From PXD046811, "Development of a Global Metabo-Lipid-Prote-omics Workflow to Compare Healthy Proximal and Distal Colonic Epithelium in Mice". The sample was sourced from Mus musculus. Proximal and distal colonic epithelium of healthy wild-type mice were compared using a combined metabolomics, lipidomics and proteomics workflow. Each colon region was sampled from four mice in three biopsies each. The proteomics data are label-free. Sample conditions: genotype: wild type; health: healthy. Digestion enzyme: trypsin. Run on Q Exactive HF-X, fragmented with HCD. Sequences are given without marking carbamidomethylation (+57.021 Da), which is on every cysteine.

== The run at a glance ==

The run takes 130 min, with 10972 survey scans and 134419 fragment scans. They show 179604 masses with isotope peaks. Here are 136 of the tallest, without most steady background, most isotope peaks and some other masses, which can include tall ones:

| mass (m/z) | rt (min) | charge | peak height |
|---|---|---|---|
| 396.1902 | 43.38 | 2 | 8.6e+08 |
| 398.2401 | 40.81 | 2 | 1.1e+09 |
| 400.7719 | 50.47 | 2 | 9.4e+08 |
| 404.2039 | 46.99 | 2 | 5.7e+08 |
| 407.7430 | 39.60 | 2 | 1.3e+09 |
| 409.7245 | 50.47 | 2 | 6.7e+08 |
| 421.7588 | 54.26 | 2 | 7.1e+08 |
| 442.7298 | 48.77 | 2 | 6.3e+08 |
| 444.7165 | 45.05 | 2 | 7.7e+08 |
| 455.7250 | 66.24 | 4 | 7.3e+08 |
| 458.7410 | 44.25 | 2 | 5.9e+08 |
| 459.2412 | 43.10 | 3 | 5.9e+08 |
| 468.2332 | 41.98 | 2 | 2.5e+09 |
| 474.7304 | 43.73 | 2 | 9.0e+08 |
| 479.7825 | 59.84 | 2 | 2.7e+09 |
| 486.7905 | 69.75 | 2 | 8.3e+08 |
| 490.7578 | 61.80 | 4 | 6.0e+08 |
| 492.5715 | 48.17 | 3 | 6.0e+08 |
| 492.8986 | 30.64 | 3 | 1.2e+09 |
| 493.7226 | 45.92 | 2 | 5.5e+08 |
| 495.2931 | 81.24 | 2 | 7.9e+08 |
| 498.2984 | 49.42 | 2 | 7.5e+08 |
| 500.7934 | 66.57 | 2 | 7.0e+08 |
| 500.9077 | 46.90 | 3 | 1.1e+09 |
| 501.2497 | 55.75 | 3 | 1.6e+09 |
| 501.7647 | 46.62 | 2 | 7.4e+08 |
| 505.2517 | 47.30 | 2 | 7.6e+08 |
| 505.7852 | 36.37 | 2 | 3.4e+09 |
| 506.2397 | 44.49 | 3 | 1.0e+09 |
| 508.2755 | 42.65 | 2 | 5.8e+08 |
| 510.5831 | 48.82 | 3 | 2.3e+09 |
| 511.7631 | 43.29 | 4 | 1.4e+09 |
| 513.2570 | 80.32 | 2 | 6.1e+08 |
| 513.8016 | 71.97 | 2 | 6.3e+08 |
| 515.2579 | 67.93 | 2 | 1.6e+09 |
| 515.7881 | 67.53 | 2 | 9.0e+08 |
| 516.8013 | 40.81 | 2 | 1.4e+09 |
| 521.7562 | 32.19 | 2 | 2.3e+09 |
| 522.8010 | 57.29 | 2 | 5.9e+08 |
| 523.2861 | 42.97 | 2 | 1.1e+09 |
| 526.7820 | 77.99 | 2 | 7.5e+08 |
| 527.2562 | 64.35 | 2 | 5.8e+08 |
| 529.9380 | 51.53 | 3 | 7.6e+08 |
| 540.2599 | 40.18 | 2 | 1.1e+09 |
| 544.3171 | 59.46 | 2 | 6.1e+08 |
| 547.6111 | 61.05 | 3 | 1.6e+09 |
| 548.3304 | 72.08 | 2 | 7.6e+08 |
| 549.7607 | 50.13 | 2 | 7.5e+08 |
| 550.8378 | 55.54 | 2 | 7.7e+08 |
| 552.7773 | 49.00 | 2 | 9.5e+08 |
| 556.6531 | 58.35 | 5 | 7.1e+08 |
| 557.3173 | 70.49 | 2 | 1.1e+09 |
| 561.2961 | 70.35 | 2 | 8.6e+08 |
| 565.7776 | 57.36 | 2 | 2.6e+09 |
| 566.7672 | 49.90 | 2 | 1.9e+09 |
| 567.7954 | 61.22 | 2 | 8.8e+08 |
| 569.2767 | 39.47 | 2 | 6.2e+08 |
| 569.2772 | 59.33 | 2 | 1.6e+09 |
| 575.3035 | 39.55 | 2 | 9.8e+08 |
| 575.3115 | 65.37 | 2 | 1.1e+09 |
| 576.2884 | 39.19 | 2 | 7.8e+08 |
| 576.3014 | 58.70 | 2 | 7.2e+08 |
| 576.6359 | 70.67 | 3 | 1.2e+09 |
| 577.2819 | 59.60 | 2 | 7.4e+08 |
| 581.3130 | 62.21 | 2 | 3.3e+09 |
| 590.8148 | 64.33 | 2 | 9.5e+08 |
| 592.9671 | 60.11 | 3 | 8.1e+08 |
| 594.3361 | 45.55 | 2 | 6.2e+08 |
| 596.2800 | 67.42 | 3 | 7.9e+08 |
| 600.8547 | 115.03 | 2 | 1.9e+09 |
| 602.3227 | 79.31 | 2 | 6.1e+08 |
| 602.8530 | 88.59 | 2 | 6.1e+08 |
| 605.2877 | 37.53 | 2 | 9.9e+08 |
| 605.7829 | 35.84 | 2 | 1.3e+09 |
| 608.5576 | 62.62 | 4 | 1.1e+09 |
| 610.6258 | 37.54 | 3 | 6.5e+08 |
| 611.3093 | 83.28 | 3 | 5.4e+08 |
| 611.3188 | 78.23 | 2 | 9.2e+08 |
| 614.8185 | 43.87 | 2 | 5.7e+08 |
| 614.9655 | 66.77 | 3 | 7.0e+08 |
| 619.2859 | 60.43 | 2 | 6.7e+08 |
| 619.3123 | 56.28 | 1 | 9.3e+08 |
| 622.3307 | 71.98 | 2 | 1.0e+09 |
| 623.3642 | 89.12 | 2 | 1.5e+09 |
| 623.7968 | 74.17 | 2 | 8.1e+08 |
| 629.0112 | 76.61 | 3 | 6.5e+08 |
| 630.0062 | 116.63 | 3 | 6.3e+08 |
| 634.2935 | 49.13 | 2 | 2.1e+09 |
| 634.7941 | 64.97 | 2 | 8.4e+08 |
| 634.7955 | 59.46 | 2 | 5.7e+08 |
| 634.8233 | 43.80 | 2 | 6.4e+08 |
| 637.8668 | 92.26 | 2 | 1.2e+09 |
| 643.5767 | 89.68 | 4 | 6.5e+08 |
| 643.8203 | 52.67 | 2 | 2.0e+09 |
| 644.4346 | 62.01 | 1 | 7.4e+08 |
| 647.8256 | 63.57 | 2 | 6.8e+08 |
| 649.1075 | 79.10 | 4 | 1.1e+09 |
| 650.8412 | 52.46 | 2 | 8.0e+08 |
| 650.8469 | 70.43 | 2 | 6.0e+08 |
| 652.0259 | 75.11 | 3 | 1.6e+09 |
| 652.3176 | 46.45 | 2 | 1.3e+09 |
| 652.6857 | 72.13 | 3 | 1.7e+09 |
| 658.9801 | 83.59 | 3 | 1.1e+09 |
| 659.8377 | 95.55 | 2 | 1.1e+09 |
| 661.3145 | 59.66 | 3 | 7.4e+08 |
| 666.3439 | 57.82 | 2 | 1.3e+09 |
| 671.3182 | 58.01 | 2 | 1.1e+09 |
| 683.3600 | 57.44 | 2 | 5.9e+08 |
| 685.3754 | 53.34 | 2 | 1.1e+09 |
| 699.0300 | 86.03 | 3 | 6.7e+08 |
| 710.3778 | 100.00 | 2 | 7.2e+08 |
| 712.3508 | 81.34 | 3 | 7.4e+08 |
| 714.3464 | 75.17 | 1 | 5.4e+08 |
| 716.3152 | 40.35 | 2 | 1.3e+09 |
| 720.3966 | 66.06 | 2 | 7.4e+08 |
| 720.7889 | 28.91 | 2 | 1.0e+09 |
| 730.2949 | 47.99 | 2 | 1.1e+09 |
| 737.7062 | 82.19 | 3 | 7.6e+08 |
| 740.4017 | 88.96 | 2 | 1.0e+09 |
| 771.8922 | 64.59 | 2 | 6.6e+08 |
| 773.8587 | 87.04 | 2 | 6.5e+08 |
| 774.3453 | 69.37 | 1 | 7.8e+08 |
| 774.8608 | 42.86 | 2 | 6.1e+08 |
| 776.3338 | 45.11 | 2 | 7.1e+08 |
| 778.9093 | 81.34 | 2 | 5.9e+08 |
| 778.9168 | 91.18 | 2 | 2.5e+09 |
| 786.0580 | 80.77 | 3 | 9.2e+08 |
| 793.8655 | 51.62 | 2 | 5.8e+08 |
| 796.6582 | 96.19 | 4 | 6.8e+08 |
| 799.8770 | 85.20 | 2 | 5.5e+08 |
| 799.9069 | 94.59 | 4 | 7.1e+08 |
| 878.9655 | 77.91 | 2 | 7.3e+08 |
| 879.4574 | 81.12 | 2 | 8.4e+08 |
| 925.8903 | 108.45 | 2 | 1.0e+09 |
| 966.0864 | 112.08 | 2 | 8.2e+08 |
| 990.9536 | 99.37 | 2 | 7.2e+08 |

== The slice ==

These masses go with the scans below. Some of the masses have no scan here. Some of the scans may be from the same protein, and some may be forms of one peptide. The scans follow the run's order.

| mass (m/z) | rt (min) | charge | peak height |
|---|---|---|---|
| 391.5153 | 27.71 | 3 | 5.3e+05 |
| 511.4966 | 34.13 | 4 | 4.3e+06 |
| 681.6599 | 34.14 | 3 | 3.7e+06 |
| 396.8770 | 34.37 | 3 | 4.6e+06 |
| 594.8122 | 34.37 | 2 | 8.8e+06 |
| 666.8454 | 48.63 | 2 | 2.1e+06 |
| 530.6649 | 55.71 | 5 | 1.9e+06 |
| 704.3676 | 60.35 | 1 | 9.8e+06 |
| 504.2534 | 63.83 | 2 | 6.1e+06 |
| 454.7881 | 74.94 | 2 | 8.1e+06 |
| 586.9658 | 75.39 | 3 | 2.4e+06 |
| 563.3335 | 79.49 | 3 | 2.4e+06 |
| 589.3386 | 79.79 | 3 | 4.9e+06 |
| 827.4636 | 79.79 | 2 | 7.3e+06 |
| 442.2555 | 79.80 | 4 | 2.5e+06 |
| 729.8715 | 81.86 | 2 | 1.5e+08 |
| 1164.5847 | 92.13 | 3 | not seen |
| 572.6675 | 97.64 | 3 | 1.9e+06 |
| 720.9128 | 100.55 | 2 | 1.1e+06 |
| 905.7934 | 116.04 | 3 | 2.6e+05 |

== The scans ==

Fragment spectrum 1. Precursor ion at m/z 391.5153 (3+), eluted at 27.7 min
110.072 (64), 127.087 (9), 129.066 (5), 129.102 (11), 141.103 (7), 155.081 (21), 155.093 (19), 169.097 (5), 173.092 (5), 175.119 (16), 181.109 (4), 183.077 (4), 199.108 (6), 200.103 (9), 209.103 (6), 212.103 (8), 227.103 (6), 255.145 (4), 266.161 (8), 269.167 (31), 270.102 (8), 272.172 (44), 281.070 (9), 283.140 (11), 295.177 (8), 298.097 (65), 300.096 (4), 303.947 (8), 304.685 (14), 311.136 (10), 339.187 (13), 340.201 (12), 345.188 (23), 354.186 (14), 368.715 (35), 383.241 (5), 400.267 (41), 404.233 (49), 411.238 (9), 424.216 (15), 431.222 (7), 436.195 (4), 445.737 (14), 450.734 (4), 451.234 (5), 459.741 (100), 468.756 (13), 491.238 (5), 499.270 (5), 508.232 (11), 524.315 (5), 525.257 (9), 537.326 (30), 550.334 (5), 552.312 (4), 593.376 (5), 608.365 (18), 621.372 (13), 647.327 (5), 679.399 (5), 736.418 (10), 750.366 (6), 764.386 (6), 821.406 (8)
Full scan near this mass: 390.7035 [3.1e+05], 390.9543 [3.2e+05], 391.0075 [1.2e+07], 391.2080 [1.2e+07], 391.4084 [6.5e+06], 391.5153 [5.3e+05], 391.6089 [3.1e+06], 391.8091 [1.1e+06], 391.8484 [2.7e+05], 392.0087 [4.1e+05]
Proposed sequence: no peptide assigned
Some peaks fit a peptide that may have been co-isolated: HCPLKAPGGPEAGAAHKPR, 5+, precursor 391.01. Ions: 175.119 [y1], 272.172 [y2], 298.097 [b2], 400.267 [y3], 508.232 [b4], 537.326 [y4], 608.365 [y5], 679.399 [y6], 736.418 [y7]

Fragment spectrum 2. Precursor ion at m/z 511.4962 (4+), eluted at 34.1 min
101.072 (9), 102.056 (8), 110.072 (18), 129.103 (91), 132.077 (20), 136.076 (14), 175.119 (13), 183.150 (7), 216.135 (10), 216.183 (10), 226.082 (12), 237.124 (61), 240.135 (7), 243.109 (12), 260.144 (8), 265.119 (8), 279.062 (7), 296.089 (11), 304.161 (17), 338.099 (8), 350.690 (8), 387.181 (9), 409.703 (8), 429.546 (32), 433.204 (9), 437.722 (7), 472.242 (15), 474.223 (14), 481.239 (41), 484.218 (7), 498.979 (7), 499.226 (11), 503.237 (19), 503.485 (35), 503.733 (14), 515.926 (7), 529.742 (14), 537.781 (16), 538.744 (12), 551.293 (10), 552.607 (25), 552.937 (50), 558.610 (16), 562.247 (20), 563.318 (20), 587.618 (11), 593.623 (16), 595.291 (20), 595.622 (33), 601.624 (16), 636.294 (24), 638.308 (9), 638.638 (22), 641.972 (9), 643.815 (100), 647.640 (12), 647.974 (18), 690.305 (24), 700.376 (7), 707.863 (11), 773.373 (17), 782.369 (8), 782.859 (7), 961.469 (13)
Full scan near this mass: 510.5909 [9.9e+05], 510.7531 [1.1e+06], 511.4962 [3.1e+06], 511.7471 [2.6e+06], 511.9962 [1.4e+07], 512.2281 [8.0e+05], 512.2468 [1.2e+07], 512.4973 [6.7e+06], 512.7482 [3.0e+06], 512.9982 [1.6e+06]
Proposed sequence: TYSKEDSGTISSSHSTLSR
Confidence: secure
Peak annotations: 102.056 [immonium E], 110.072 [immonium H], 136.076 [immonium Y], 175.119 [y1], 237.124 [a2], 265.119 [b2], 350.690 [y6++], 437.722 [y8++], 481.239 [y9++], 537.781 [y10++], 563.318 [y5], 593.623 [y17+++], 647.974 [y18+++], 700.376 [y6], 782.369 [y15++], 961.469 [y9]

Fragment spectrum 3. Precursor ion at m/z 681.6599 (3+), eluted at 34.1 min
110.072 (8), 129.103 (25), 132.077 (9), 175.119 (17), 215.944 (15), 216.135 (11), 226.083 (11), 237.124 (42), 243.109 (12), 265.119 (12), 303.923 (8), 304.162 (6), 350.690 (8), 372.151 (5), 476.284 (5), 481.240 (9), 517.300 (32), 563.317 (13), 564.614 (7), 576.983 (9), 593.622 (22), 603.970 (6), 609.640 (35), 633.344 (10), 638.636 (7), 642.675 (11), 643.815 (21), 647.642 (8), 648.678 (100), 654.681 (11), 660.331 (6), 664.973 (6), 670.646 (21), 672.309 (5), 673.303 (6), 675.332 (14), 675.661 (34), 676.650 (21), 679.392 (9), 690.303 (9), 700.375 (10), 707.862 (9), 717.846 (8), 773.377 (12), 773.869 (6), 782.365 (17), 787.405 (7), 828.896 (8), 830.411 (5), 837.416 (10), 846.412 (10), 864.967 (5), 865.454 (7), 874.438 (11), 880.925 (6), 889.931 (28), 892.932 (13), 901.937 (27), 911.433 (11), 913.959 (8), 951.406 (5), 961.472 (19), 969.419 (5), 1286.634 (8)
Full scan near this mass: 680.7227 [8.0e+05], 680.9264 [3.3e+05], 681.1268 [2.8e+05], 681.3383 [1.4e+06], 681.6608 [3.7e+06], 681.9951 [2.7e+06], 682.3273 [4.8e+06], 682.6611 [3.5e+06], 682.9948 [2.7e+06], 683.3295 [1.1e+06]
Same neutral mass as scan 2, at another charge and at about the same time. Shared peaks include scan 2's y1, y5, y6, y6++, y9, y9++, y15++ and y17+++.
Proposed sequence: TYSKEDSGTISSSHSTLSR
Confidence: secure
Peak annotations: 110.072 [immonium H], 175.119 [y1], 237.124 [a2], 265.119 [b2], 350.690 [y6++], 476.284 [y4], 481.240 [y9++], 563.317 [y5], 564.614 [y16+++], 593.622 [y17+++], 660.331 [y13++], 672.309 [b13++], 675.661 [prec-H2O+++], 700.375 [y6], 717.846 [y14++], 782.365 [y15++], 787.405 [y7], 837.416 [y16-H2O++], 846.412 [y16++], 874.438 [y8], 880.925 [y17-H2O++], 889.931 [y17++], 951.406 [b9-H2O], 961.472 [y9], 969.419 [b9]

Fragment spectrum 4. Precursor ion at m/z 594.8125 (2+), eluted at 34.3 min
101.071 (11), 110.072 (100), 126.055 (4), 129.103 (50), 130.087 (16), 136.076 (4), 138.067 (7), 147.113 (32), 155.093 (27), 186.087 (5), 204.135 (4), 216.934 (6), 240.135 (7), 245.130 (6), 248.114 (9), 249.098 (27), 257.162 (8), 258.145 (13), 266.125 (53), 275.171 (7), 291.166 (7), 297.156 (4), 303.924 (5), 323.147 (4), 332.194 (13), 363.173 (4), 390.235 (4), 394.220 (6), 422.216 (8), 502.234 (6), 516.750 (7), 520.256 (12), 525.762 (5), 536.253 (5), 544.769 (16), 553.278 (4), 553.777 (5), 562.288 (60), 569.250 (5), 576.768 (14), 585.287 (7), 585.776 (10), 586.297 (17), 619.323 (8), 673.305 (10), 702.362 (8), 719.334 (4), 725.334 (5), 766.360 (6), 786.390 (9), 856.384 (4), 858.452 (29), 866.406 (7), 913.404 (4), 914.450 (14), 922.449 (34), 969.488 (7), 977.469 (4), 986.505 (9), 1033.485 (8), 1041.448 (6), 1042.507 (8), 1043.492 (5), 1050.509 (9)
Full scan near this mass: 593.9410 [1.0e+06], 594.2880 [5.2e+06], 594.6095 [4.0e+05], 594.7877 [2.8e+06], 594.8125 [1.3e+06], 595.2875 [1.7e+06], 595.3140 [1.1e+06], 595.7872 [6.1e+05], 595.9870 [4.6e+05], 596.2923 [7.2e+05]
Proposed sequence: NCRLELQQK
Confidence: secure
Peak annotations: 101.071 [immonium Q], 129.103 [y1-H2O], 130.087 [y1-NH3], 147.113 [y1], 257.162 [y2-H2O], 258.145 [y2-NH3], 275.171 [y2], 586.297 [prec-NH3++], 673.305 [b5], 786.390 [b6], 914.450 [b7], 1042.507 [b8]

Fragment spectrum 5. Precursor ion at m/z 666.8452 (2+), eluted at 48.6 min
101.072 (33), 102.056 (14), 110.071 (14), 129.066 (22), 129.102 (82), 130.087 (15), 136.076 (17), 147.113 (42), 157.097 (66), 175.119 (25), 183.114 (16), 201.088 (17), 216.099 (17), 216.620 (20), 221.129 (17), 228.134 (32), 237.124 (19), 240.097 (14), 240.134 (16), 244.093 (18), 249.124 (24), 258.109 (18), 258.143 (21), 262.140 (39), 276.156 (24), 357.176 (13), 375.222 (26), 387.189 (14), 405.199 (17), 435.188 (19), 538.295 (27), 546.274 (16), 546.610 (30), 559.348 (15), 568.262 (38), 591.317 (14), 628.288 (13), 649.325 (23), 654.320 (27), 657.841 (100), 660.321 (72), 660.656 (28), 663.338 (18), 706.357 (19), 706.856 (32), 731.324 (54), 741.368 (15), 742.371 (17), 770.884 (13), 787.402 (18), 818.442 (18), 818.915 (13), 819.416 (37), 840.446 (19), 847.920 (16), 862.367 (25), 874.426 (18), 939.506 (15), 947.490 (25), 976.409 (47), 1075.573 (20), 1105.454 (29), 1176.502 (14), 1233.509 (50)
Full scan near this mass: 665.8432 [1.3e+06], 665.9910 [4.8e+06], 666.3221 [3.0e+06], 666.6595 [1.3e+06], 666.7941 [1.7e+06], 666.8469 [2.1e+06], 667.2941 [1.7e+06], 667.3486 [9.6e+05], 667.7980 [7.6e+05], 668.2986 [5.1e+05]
Proposed sequence: EQKECVALLDK
Confidence: secure
Peak annotations: 101.072 [immonium Q], 102.056 [a1], 129.102 [y1-H2O], 130.087 [y1-NH3], 147.113 [y1], 240.097 [b2-H2O], 258.109 [b2], 262.140 [y2], 375.222 [y3], 538.295 [y9++], 559.348 [y5], 657.841 [prec-H2O++], 818.442 [y7], 947.490 [y8], 1075.573 [y9]

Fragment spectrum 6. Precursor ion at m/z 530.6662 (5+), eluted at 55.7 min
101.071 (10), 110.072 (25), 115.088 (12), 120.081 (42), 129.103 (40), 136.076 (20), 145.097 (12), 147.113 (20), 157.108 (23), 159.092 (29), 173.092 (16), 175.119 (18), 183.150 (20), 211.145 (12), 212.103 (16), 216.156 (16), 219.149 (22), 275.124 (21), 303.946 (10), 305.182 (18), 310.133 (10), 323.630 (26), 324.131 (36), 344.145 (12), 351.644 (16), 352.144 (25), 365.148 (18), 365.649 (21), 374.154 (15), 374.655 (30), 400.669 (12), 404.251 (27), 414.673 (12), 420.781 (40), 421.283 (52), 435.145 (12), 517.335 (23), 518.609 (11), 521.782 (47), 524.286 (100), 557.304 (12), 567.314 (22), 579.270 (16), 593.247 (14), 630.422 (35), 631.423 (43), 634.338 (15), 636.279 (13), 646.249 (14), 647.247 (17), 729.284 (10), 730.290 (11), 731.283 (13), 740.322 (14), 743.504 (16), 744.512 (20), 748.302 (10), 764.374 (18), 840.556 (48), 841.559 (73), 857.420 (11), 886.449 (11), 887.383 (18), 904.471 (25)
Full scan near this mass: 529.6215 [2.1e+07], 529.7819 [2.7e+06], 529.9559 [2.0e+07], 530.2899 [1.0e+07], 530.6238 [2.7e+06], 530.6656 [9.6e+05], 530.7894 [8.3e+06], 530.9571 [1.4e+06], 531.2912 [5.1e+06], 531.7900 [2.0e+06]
Proposed sequence: FVEDTKKGVHAEEGWPNSAYGVTK
Confidence: uncertain
Peak annotations: 110.072 [immonium H], 120.081 [immonium F], 129.103 [y1-H2O], 136.076 [immonium Y], 147.113 [y1], 159.092 [immonium W], 219.149 [a2], 404.251 [y4], 567.314 [y5], 764.374 [b14++], 857.420 [b15++]

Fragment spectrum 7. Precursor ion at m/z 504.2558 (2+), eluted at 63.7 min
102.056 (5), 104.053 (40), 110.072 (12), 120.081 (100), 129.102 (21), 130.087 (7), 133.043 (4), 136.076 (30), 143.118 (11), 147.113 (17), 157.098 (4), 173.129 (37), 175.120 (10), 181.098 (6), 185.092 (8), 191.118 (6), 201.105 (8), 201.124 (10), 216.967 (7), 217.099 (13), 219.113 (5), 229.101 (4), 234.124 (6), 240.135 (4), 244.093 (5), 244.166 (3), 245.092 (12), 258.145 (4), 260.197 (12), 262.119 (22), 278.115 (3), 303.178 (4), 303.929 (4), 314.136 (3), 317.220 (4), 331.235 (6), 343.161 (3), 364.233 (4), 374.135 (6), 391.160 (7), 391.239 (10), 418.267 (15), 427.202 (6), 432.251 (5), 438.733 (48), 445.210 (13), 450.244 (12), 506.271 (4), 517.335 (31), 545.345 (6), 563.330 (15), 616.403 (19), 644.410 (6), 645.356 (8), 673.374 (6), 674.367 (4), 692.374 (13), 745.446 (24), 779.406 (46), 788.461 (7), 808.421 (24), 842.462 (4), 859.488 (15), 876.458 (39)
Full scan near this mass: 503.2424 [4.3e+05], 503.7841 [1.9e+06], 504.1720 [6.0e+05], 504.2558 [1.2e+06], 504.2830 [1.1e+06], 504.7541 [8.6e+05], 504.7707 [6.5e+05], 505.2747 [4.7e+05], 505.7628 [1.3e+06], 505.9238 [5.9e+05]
Proposed sequence: MPSELFQR
Confidence: secure
Peak annotations: 102.056 [immonium E], 104.053 [immonium M], 120.081 [immonium F], 157.098 [internal-PS-CO], 175.120 [y1], 185.092 [internal-PS], 201.105 [a2], 229.101 [b2], 303.178 [y2], 314.136 [internal-PSE], 438.733 [y7++], 450.244 [y3], 563.330 [y4], 674.367 [y5-H2O], 692.374 [y5], 779.406 [y6], 876.458 [y7]
Probably co-isolated: FNEVVSALK, 2+, precursor 503.78. Ions: 147.113 [y1], 260.197 [y2], 262.119 [b2], 331.235 [y3], 391.160 [b3], 418.267 [y4], 517.335 [y5], 616.403 [y6], 745.446 [y7], 859.488 [y8]

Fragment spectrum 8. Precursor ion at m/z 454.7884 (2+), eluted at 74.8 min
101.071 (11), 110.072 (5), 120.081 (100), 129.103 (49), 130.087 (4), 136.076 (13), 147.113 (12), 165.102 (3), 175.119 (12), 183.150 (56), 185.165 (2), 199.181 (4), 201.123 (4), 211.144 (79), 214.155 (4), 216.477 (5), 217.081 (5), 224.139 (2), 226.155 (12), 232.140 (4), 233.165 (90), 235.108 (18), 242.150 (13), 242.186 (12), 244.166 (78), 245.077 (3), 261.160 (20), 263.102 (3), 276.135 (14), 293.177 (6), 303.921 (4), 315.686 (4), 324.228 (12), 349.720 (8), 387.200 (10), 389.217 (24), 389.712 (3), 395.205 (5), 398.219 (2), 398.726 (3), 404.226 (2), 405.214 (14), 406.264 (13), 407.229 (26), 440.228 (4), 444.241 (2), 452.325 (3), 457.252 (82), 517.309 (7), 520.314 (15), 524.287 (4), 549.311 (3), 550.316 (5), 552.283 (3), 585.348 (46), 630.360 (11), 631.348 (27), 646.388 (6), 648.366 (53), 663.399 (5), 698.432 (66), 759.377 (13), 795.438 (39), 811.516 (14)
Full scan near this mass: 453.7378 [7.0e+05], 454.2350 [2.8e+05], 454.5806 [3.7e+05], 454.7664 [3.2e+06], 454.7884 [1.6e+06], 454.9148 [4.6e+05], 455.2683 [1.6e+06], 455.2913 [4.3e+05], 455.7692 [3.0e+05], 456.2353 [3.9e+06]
Proposed sequence: PLIKPQGR
Confidence: secure
Peak annotations: 101.071 [immonium Q], 175.119 [y1], 183.150 [a2], 211.144 [b2], 232.140 [y2], 293.177 [y5++], 324.228 [b3], 349.720 [y6++], 406.264 [y7++], 440.228 [y4-NH3], 452.325 [b4], 457.252 [y4], 585.348 [y5], 698.432 [y6], 811.516 [y7]

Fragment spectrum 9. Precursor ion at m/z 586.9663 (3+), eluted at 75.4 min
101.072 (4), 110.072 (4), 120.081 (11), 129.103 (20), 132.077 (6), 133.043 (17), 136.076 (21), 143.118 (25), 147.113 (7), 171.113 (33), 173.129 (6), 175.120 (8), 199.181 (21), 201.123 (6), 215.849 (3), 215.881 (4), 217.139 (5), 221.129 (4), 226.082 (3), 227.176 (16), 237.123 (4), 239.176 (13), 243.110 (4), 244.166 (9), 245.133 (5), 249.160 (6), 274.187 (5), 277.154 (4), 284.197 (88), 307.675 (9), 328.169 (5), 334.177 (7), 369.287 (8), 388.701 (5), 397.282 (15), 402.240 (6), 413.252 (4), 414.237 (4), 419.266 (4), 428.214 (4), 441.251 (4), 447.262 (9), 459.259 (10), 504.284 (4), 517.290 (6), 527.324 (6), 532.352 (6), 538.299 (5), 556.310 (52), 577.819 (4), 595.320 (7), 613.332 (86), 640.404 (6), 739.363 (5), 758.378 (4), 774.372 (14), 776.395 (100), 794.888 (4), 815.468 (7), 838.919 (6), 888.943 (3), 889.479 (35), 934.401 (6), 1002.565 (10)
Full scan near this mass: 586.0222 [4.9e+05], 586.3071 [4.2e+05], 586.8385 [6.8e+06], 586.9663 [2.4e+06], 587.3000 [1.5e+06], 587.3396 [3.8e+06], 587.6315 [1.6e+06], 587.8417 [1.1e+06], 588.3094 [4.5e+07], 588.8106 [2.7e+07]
Proposed sequence: GDKILLNACCPGWVR
Confidence: probable
Peak annotations: 133.043 [immonium C(cam)], 175.120 [y1], 274.187 [y2], 307.675 [y5++], 413.252 [b8++], 414.237 [b4], 517.290 [y4], 527.324 [b5], 640.404 [b6], 774.372 [y6], 934.401 [y7]

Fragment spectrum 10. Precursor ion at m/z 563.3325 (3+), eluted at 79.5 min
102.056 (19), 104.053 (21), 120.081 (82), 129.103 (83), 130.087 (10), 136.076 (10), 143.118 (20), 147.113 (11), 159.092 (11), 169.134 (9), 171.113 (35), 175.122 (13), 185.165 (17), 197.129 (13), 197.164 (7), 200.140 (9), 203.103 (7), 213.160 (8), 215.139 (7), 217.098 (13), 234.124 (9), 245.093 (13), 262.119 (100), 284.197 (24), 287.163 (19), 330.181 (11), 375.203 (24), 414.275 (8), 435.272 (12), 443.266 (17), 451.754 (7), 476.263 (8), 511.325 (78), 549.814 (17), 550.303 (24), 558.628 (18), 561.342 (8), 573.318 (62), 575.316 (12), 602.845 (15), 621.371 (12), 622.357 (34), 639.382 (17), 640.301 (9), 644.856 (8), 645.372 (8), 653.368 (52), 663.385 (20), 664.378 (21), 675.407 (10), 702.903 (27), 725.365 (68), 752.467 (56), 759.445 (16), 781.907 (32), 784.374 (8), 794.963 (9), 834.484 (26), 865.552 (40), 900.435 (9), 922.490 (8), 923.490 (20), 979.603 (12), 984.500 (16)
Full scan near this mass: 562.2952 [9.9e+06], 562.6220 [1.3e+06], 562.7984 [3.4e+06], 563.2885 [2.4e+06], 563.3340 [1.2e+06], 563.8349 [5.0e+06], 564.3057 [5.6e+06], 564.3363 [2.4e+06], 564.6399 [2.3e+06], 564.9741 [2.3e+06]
Proposed sequence: VALVTGANKGIGFAITR
Confidence: secure
Peak annotations: 120.081 [immonium F], 143.118 [a2], 171.113 [b2], 175.122 [y1], 284.197 [b3], 443.266 [y4-NH3], 602.845 [y12++], 644.856 [y13-NH3++], 653.368 [y13++], 664.378 [y6], 702.903 [y14++], 759.445 [y15++], 794.963 [y16++], 834.484 [y8]
Probably co-isolated: FNIIQPGPIK, 2+, precursor 563.84. Ions: 147.113 [y1], 262.119 [b2], 375.203 [b3], 414.275 [y4], 511.325 [y5], 639.382 [y6], 752.467 [y7], 865.552 [y8]

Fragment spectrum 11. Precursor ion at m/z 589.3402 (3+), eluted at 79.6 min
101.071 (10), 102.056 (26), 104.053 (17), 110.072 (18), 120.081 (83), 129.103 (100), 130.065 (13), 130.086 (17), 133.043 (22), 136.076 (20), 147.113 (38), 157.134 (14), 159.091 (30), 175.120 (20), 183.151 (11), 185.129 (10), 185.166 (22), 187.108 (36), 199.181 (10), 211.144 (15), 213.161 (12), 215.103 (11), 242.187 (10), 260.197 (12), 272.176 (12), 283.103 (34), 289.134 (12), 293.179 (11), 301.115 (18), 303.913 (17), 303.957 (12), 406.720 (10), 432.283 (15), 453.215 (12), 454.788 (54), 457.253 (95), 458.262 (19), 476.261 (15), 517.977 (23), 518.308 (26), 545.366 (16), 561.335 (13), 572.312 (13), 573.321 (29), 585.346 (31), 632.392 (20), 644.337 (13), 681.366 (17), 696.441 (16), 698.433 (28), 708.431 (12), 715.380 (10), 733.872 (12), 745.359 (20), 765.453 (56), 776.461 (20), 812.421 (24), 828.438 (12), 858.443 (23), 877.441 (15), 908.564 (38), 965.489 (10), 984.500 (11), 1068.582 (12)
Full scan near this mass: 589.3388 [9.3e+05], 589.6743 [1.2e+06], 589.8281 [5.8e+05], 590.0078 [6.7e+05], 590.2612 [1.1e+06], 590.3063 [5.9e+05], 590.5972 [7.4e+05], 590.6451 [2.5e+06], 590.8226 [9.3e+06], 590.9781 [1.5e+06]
Against scan 8, this peptide measures about 857.44 Da heavier. Recurring here: scan 8's y1, y4, y5, y5++ and y6. Shifted by that mass: that scan's b2 to 1068.582 (b9 here).
Proposed sequence: DVCKELLPLIKPQGR
Confidence: secure
Peak annotations: 101.071 [immonium Q], 102.056 [immonium E], 133.043 [immonium C(cam)], 175.120 [y1], 187.108 [a2], 215.103 [b2], 293.179 [y5++], 454.788 [y8++], 457.253 [y4], 517.977 [y13+++], 518.308 [y13+++ isotope], 585.346 [y5], 632.392 [y11++], 696.441 [y12++], 698.433 [y6], 745.359 [b6], 776.461 [y13++], 858.443 [b7], 908.564 [y8], 1068.582 [b9]

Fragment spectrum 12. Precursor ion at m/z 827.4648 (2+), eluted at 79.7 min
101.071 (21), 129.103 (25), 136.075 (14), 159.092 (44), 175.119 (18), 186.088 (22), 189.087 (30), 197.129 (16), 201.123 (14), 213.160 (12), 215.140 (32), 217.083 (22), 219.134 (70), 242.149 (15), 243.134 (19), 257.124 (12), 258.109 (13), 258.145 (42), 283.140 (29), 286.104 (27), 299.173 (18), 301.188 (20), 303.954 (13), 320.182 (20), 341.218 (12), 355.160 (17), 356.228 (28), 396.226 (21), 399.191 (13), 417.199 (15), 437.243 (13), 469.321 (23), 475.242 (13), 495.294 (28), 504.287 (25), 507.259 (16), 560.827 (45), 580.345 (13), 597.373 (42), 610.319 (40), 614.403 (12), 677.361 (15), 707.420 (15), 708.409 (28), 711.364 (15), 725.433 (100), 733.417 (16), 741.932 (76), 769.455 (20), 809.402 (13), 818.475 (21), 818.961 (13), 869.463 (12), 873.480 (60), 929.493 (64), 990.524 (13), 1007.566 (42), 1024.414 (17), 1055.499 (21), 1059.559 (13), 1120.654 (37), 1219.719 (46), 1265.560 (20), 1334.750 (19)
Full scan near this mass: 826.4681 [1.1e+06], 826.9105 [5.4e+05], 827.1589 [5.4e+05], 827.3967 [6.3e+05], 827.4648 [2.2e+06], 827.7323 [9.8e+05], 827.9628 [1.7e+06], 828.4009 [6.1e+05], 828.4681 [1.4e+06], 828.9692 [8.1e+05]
Proposed sequence: KQVLQQPGQLVDTSL
Confidence: secure
Peak annotations: 101.071 [immonium Q], 186.088 [internal-GQ], 189.087 [internal-TS], 201.123 [y2-H2O], 213.160 [internal-VL], 217.083 [internal-DT], 219.134 [y2], 242.149 [internal-LQ], 257.124 [internal-QQ], 283.140 [internal-QPG], 299.173 [internal-GQL], 320.182 [y3], 341.218 [internal-QVL], 356.228 [b3], 396.226 [internal-PGQL], 417.199 [y4-H2O], 495.294 [internal-PGQLV], 504.287 [b9++], 560.827 [b10++], 580.345 [b5-NH3], 597.373 [b5], 610.319 [internal-PGQLVD], 707.420 [b6-H2O], 708.409 [b6-NH3], 725.433 [b6], 929.493 [y9], 1007.566 [b9], 1120.654 [b10], 1219.719 [b11], 1334.750 [b12]
Probably co-isolated: SGILEQTGATTGVLQSDTMDHYR, 3+, precursor 827.40. Ions: 175.119 [y1], 258.145 [b3], 475.242 [y3], 1024.414 [y8], 1265.560 [y10]

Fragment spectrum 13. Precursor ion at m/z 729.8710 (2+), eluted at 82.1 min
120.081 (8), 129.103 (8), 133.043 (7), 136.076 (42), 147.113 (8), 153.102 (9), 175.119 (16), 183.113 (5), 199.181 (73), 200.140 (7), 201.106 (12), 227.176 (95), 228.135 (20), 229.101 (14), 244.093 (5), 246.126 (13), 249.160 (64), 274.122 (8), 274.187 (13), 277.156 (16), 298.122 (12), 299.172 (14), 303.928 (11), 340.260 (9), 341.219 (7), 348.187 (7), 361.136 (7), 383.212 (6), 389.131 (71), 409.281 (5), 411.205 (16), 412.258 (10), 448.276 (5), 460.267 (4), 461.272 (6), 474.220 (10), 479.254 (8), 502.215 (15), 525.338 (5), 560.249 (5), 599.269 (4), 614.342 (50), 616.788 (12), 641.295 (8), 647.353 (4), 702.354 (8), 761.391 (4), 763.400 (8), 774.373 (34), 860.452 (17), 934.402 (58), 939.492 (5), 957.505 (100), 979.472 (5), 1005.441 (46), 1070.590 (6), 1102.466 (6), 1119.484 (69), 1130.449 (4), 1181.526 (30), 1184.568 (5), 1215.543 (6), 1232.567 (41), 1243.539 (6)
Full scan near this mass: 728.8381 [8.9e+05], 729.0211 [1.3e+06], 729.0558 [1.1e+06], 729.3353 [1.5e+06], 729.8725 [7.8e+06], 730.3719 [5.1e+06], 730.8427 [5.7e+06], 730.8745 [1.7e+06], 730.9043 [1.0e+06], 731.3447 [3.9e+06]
Relative to scan 9, this peptide measures about 300.15 Da lighter. Recurring here: scan 9's y1, y2, y6 and y7. Shifted by that mass: scan 9's b5 to 227.176 (b2 here), b6 to 340.260 (b3 here).
Proposed sequence: ILLNACCPGWVR
Confidence: secure
Peak annotations: 133.043 [immonium C(cam)], 175.119 [y1], 199.181 [a2], 200.140 [internal-LN-CO], 227.176 [b2], 228.135 [internal-LN], 274.187 [y2], 299.172 [internal-LNA], 340.260 [b3], 341.219 [internal-LLN], 412.258 [internal-LLNA], 460.267 [y3], 525.338 [b5], 560.249 [y9++], 614.342 [y5], 616.788 [y10++], 774.373 [y6], 934.402 [y7], 1005.441 [y8], 1102.466 [y9-NH3], 1119.484 [y9], 1215.543 [y10-NH3], 1232.567 [y10]
Probably co-isolated: YISDSMNWLNSK, 2+, precursor 729.34. Ions: 147.113 [y1], 277.156 [b2], 348.187 [y3], 461.272 [y4], 647.353 [y5], 761.391 [y6], 979.472 [y8], 1181.526 [y10]

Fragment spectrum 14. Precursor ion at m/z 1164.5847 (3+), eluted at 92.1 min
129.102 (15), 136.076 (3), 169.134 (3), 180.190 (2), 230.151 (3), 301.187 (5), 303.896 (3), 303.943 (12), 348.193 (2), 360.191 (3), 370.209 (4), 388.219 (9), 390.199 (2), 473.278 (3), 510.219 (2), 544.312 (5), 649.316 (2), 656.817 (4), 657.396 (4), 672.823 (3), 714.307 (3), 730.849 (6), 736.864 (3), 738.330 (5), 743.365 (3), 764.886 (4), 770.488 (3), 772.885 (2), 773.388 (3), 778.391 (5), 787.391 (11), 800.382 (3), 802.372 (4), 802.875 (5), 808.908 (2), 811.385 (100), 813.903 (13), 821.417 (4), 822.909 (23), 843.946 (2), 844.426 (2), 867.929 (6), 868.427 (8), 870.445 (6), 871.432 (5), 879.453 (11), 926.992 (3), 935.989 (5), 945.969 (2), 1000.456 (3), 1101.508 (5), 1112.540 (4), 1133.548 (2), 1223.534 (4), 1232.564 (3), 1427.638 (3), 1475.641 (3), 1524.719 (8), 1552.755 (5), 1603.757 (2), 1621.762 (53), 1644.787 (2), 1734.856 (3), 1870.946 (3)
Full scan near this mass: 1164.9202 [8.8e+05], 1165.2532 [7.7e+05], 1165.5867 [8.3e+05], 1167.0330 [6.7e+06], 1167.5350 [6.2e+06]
Proposed sequence: ATKSPEEGAETPVYLALLPPDAEGPHGQFVQDK
Confidence: secure
Peak annotations: 129.102 [y1-H2O], 136.076 [immonium Y], 230.151 [internal-TK], 301.187 [b3], 348.193 [internal-YLA], 360.191 [internal-PVY], 370.209 [b4-H2O], 388.219 [b4], 390.199 [y3], 473.278 [internal-PVYL], 510.219 [internal-PPDAE], 544.312 [internal-PVYLA], 649.316 [b13++], 656.817 [y12++], 657.396 [internal-PVYLAL], 730.849 [b14++], 743.365 [b7], 778.391 [b15-H2O++], 787.391 [b15++], 800.382 [b8], 802.372 [y15-H2O++], 802.875 [y15-NH3++], 811.385 [y15++], 813.903 [b16-H2O++], 821.417 [y7], 822.909 [b16++], 867.929 [y16++], 868.427 [y16++ isotope], 870.445 [b17-H2O++], 871.432 [b9], 879.453 [b17++], 926.992 [b18-H2O++], 935.989 [b18++], 1000.456 [b10], 1101.508 [b11], 1112.540 [y10], 1427.638 [y13], 1524.719 [y14], 1552.755 [y29++], 1603.757 [y15-H2O], 1621.762 [y15], 1644.787 [b16], 1734.856 [y16]

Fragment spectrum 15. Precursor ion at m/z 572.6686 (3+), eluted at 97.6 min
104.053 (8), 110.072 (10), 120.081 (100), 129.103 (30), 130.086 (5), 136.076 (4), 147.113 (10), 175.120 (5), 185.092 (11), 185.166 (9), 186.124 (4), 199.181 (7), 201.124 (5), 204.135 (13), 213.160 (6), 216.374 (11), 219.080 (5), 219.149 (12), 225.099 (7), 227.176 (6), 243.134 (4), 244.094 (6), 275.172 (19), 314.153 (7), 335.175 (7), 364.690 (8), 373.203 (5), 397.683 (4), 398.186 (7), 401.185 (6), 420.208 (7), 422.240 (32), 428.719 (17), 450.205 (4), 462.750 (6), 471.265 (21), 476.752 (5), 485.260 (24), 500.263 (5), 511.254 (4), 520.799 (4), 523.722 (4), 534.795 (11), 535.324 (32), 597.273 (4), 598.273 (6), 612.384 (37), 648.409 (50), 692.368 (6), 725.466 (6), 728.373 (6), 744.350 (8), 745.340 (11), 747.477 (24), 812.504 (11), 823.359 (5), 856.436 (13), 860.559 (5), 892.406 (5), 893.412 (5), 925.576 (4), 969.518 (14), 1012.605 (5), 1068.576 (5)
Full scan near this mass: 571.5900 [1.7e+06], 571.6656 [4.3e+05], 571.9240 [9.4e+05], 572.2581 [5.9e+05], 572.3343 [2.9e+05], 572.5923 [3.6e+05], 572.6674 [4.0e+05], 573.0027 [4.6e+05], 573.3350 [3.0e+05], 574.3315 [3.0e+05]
Proposed sequence: FKSHIDQLVLIFAGK
Confidence: secure
Peak annotations: 110.072 [immonium H], 120.081 [immonium F], 129.103 [y1-H2O], 130.086 [y1-NH3], 147.113 [y1], 185.166 [internal-LV-CO], 186.124 [y2-H2O], 199.181 [internal-LI-CO], 204.135 [y2], 213.160 [internal-LV], 225.099 [internal-SH], 227.176 [internal-LI], 244.094 [internal-DQ], 275.172 [y3], 364.690 [b6++], 420.208 [b7-NH3++], 422.240 [y4], 428.719 [b7++], 476.752 [b8-NH3++], 485.260 [b8++], 500.263 [b4], 534.795 [b9++], 535.324 [y5], 648.409 [y6], 728.373 [b6], 747.477 [y7], 856.436 [b7], 860.559 [y8], 969.518 [b8], 1068.576 [b9]

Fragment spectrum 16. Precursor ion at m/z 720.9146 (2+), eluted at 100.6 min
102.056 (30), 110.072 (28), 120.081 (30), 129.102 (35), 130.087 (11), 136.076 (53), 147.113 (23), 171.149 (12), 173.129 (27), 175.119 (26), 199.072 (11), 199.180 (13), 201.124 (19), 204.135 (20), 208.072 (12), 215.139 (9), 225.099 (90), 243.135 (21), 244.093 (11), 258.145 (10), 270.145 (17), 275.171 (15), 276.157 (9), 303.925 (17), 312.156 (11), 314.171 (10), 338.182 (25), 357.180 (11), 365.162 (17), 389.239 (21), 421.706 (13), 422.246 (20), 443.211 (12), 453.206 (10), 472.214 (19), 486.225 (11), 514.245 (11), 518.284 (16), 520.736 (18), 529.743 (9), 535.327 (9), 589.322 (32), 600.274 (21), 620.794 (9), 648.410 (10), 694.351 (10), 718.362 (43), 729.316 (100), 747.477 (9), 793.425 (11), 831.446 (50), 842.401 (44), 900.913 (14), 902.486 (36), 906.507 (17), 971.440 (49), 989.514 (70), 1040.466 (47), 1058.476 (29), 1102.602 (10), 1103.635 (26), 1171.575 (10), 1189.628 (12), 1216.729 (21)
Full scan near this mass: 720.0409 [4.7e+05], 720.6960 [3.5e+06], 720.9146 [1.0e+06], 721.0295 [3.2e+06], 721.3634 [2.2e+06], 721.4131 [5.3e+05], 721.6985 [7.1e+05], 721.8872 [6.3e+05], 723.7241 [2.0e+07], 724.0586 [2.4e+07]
Compared with scan 15, the neutral mass is about 275.17 Da lighter. Shared peaks include scan 15's y1, y2, y3, y5, y6 and y7. Shifted by that mass: scan 15's b4 to 225.099 (b2 here), b6 to 453.206 (b4 here), b8 to 694.351 (b6 here).
Proposed sequence: SHIDQLVLIFAGK
Confidence: secure
Peak annotations: 110.072 [immonium H], 120.081 [immonium F], 129.102 [y1-H2O], 130.087 [y1-NH3], 147.113 [y1], 204.135 [y2], 225.099 [b2], 258.145 [y3-NH3], 275.171 [y3], 338.182 [b3], 357.180 [internal-IDQ], 453.206 [b4], 535.327 [y5], 648.410 [y6], 694.351 [b6], 747.477 [y7], 793.425 [b7], 906.507 [b8], 1216.729 [y11]

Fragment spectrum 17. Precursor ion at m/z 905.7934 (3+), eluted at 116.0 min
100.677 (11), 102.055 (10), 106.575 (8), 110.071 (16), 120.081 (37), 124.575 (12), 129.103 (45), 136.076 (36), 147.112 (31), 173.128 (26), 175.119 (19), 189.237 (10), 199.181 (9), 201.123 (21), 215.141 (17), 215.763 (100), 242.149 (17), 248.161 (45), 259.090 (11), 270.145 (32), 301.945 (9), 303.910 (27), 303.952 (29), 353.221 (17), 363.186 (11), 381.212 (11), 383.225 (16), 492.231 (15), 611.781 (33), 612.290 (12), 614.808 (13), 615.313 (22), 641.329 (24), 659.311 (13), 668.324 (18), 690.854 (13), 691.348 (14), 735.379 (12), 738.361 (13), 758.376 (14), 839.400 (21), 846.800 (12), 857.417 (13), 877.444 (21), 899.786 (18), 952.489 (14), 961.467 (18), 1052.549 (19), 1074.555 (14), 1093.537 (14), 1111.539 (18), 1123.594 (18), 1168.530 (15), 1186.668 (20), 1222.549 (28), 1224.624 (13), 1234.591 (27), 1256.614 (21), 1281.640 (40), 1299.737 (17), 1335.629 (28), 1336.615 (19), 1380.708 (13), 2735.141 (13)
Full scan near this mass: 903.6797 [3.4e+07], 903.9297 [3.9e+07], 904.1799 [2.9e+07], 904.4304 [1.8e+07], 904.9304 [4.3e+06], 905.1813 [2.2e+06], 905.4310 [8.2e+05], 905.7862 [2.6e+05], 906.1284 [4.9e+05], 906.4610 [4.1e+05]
Proposed sequence: FRSETITEEELVGLMNKFVEDTK
Confidence: secure
Peak annotations: 102.055 [immonium E], 120.081 [immonium F], 129.103 [y1-H2O], 147.112 [y1], 248.161 [y2], 363.186 [y3], 492.231 [y4], 611.781 [b10++], 641.329 [y11++], 659.311 [b11-H2O++], 668.324 [b11++], 690.854 [y12++], 738.361 [y6], 899.786 [prec-H2O+++], 1111.539 [y9], 1222.549 [b10], 1224.624 [y10], 1234.591 [b21++], 1281.640 [y11], 1335.629 [b11], 1380.708 [y12]

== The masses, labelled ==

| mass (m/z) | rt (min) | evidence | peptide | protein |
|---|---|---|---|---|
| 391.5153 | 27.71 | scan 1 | unknown | - |
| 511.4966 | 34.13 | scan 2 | TYSKEDSGTISSSHSTLSR | Anks4b |
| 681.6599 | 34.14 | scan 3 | TYSKEDSGTISSSHSTLSR | Anks4b |
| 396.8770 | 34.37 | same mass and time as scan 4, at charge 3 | NCRLELQQK | Cbr1 |
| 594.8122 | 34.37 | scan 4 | NCRLELQQK | Cbr1 |
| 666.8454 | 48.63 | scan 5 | EQKECVALLDK | Anks4b |
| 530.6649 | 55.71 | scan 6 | FVEDTKKGVHAEEGWPNSAYGVTK (uncertain) | Cbr1, if the peptide is right |
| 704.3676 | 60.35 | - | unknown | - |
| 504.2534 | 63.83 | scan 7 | MPSELFQR | Anks4b |
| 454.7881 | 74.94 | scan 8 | PLIKPQGR | Cbr1 |
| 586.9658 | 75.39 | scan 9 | GDKILLNACCPGWVR | Cbr1 |
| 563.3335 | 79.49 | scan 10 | VALVTGANKGIGFAITR | Cbr1 (or a close relative) |
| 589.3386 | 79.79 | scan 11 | DVCKELLPLIKPQGR | Cbr1 |
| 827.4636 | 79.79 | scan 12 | KQVLQQPGQLVDTSL | Anks4b |
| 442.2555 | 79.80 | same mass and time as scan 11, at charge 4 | DVCKELLPLIKPQGR | Cbr1 |
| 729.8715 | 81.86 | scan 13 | ILLNACCPGWVR | Cbr1 |
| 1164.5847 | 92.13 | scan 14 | ATKSPEEGAETPVYLALLPPDAEGPHGQFVQDK | Cbr1 |
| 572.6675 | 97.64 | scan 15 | FKSHIDQLVLIFAGK | Ubqln1 |
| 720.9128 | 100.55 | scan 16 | SHIDQLVLIFAGK | Ubqln1 |
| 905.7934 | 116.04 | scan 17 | FRSETITEEELVGLMNKFVEDTK | Cbr1 |

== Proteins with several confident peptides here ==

- Scans 2, 3, 5, 7 and 12: 4 peptides of Ankyrin repeat and SAM domain-containing protein 4B (Anks4b, Q8K3X6). These scans cover residues 109-119, 164-182, 297-304 and 409-423 of its 423 residues.
- Scans 4, 8, 9, 10, 11, 13, 14 and 17: 8 peptides of Carbonyl reductase [NADPH] 1 (Cbr1, P48758). These scans cover residues 7-23, 120-134, 149-180, 218-232 and 240-272 of its 277 residues. 1 of the peptides could also come from a close relative. Scan 6 may belong here too.
- Scans 15 and 16: 2 peptides of Ubiquilin-1 (Ubqln1, Q8R317). These scans cover residues 60-74 of its 582 residues.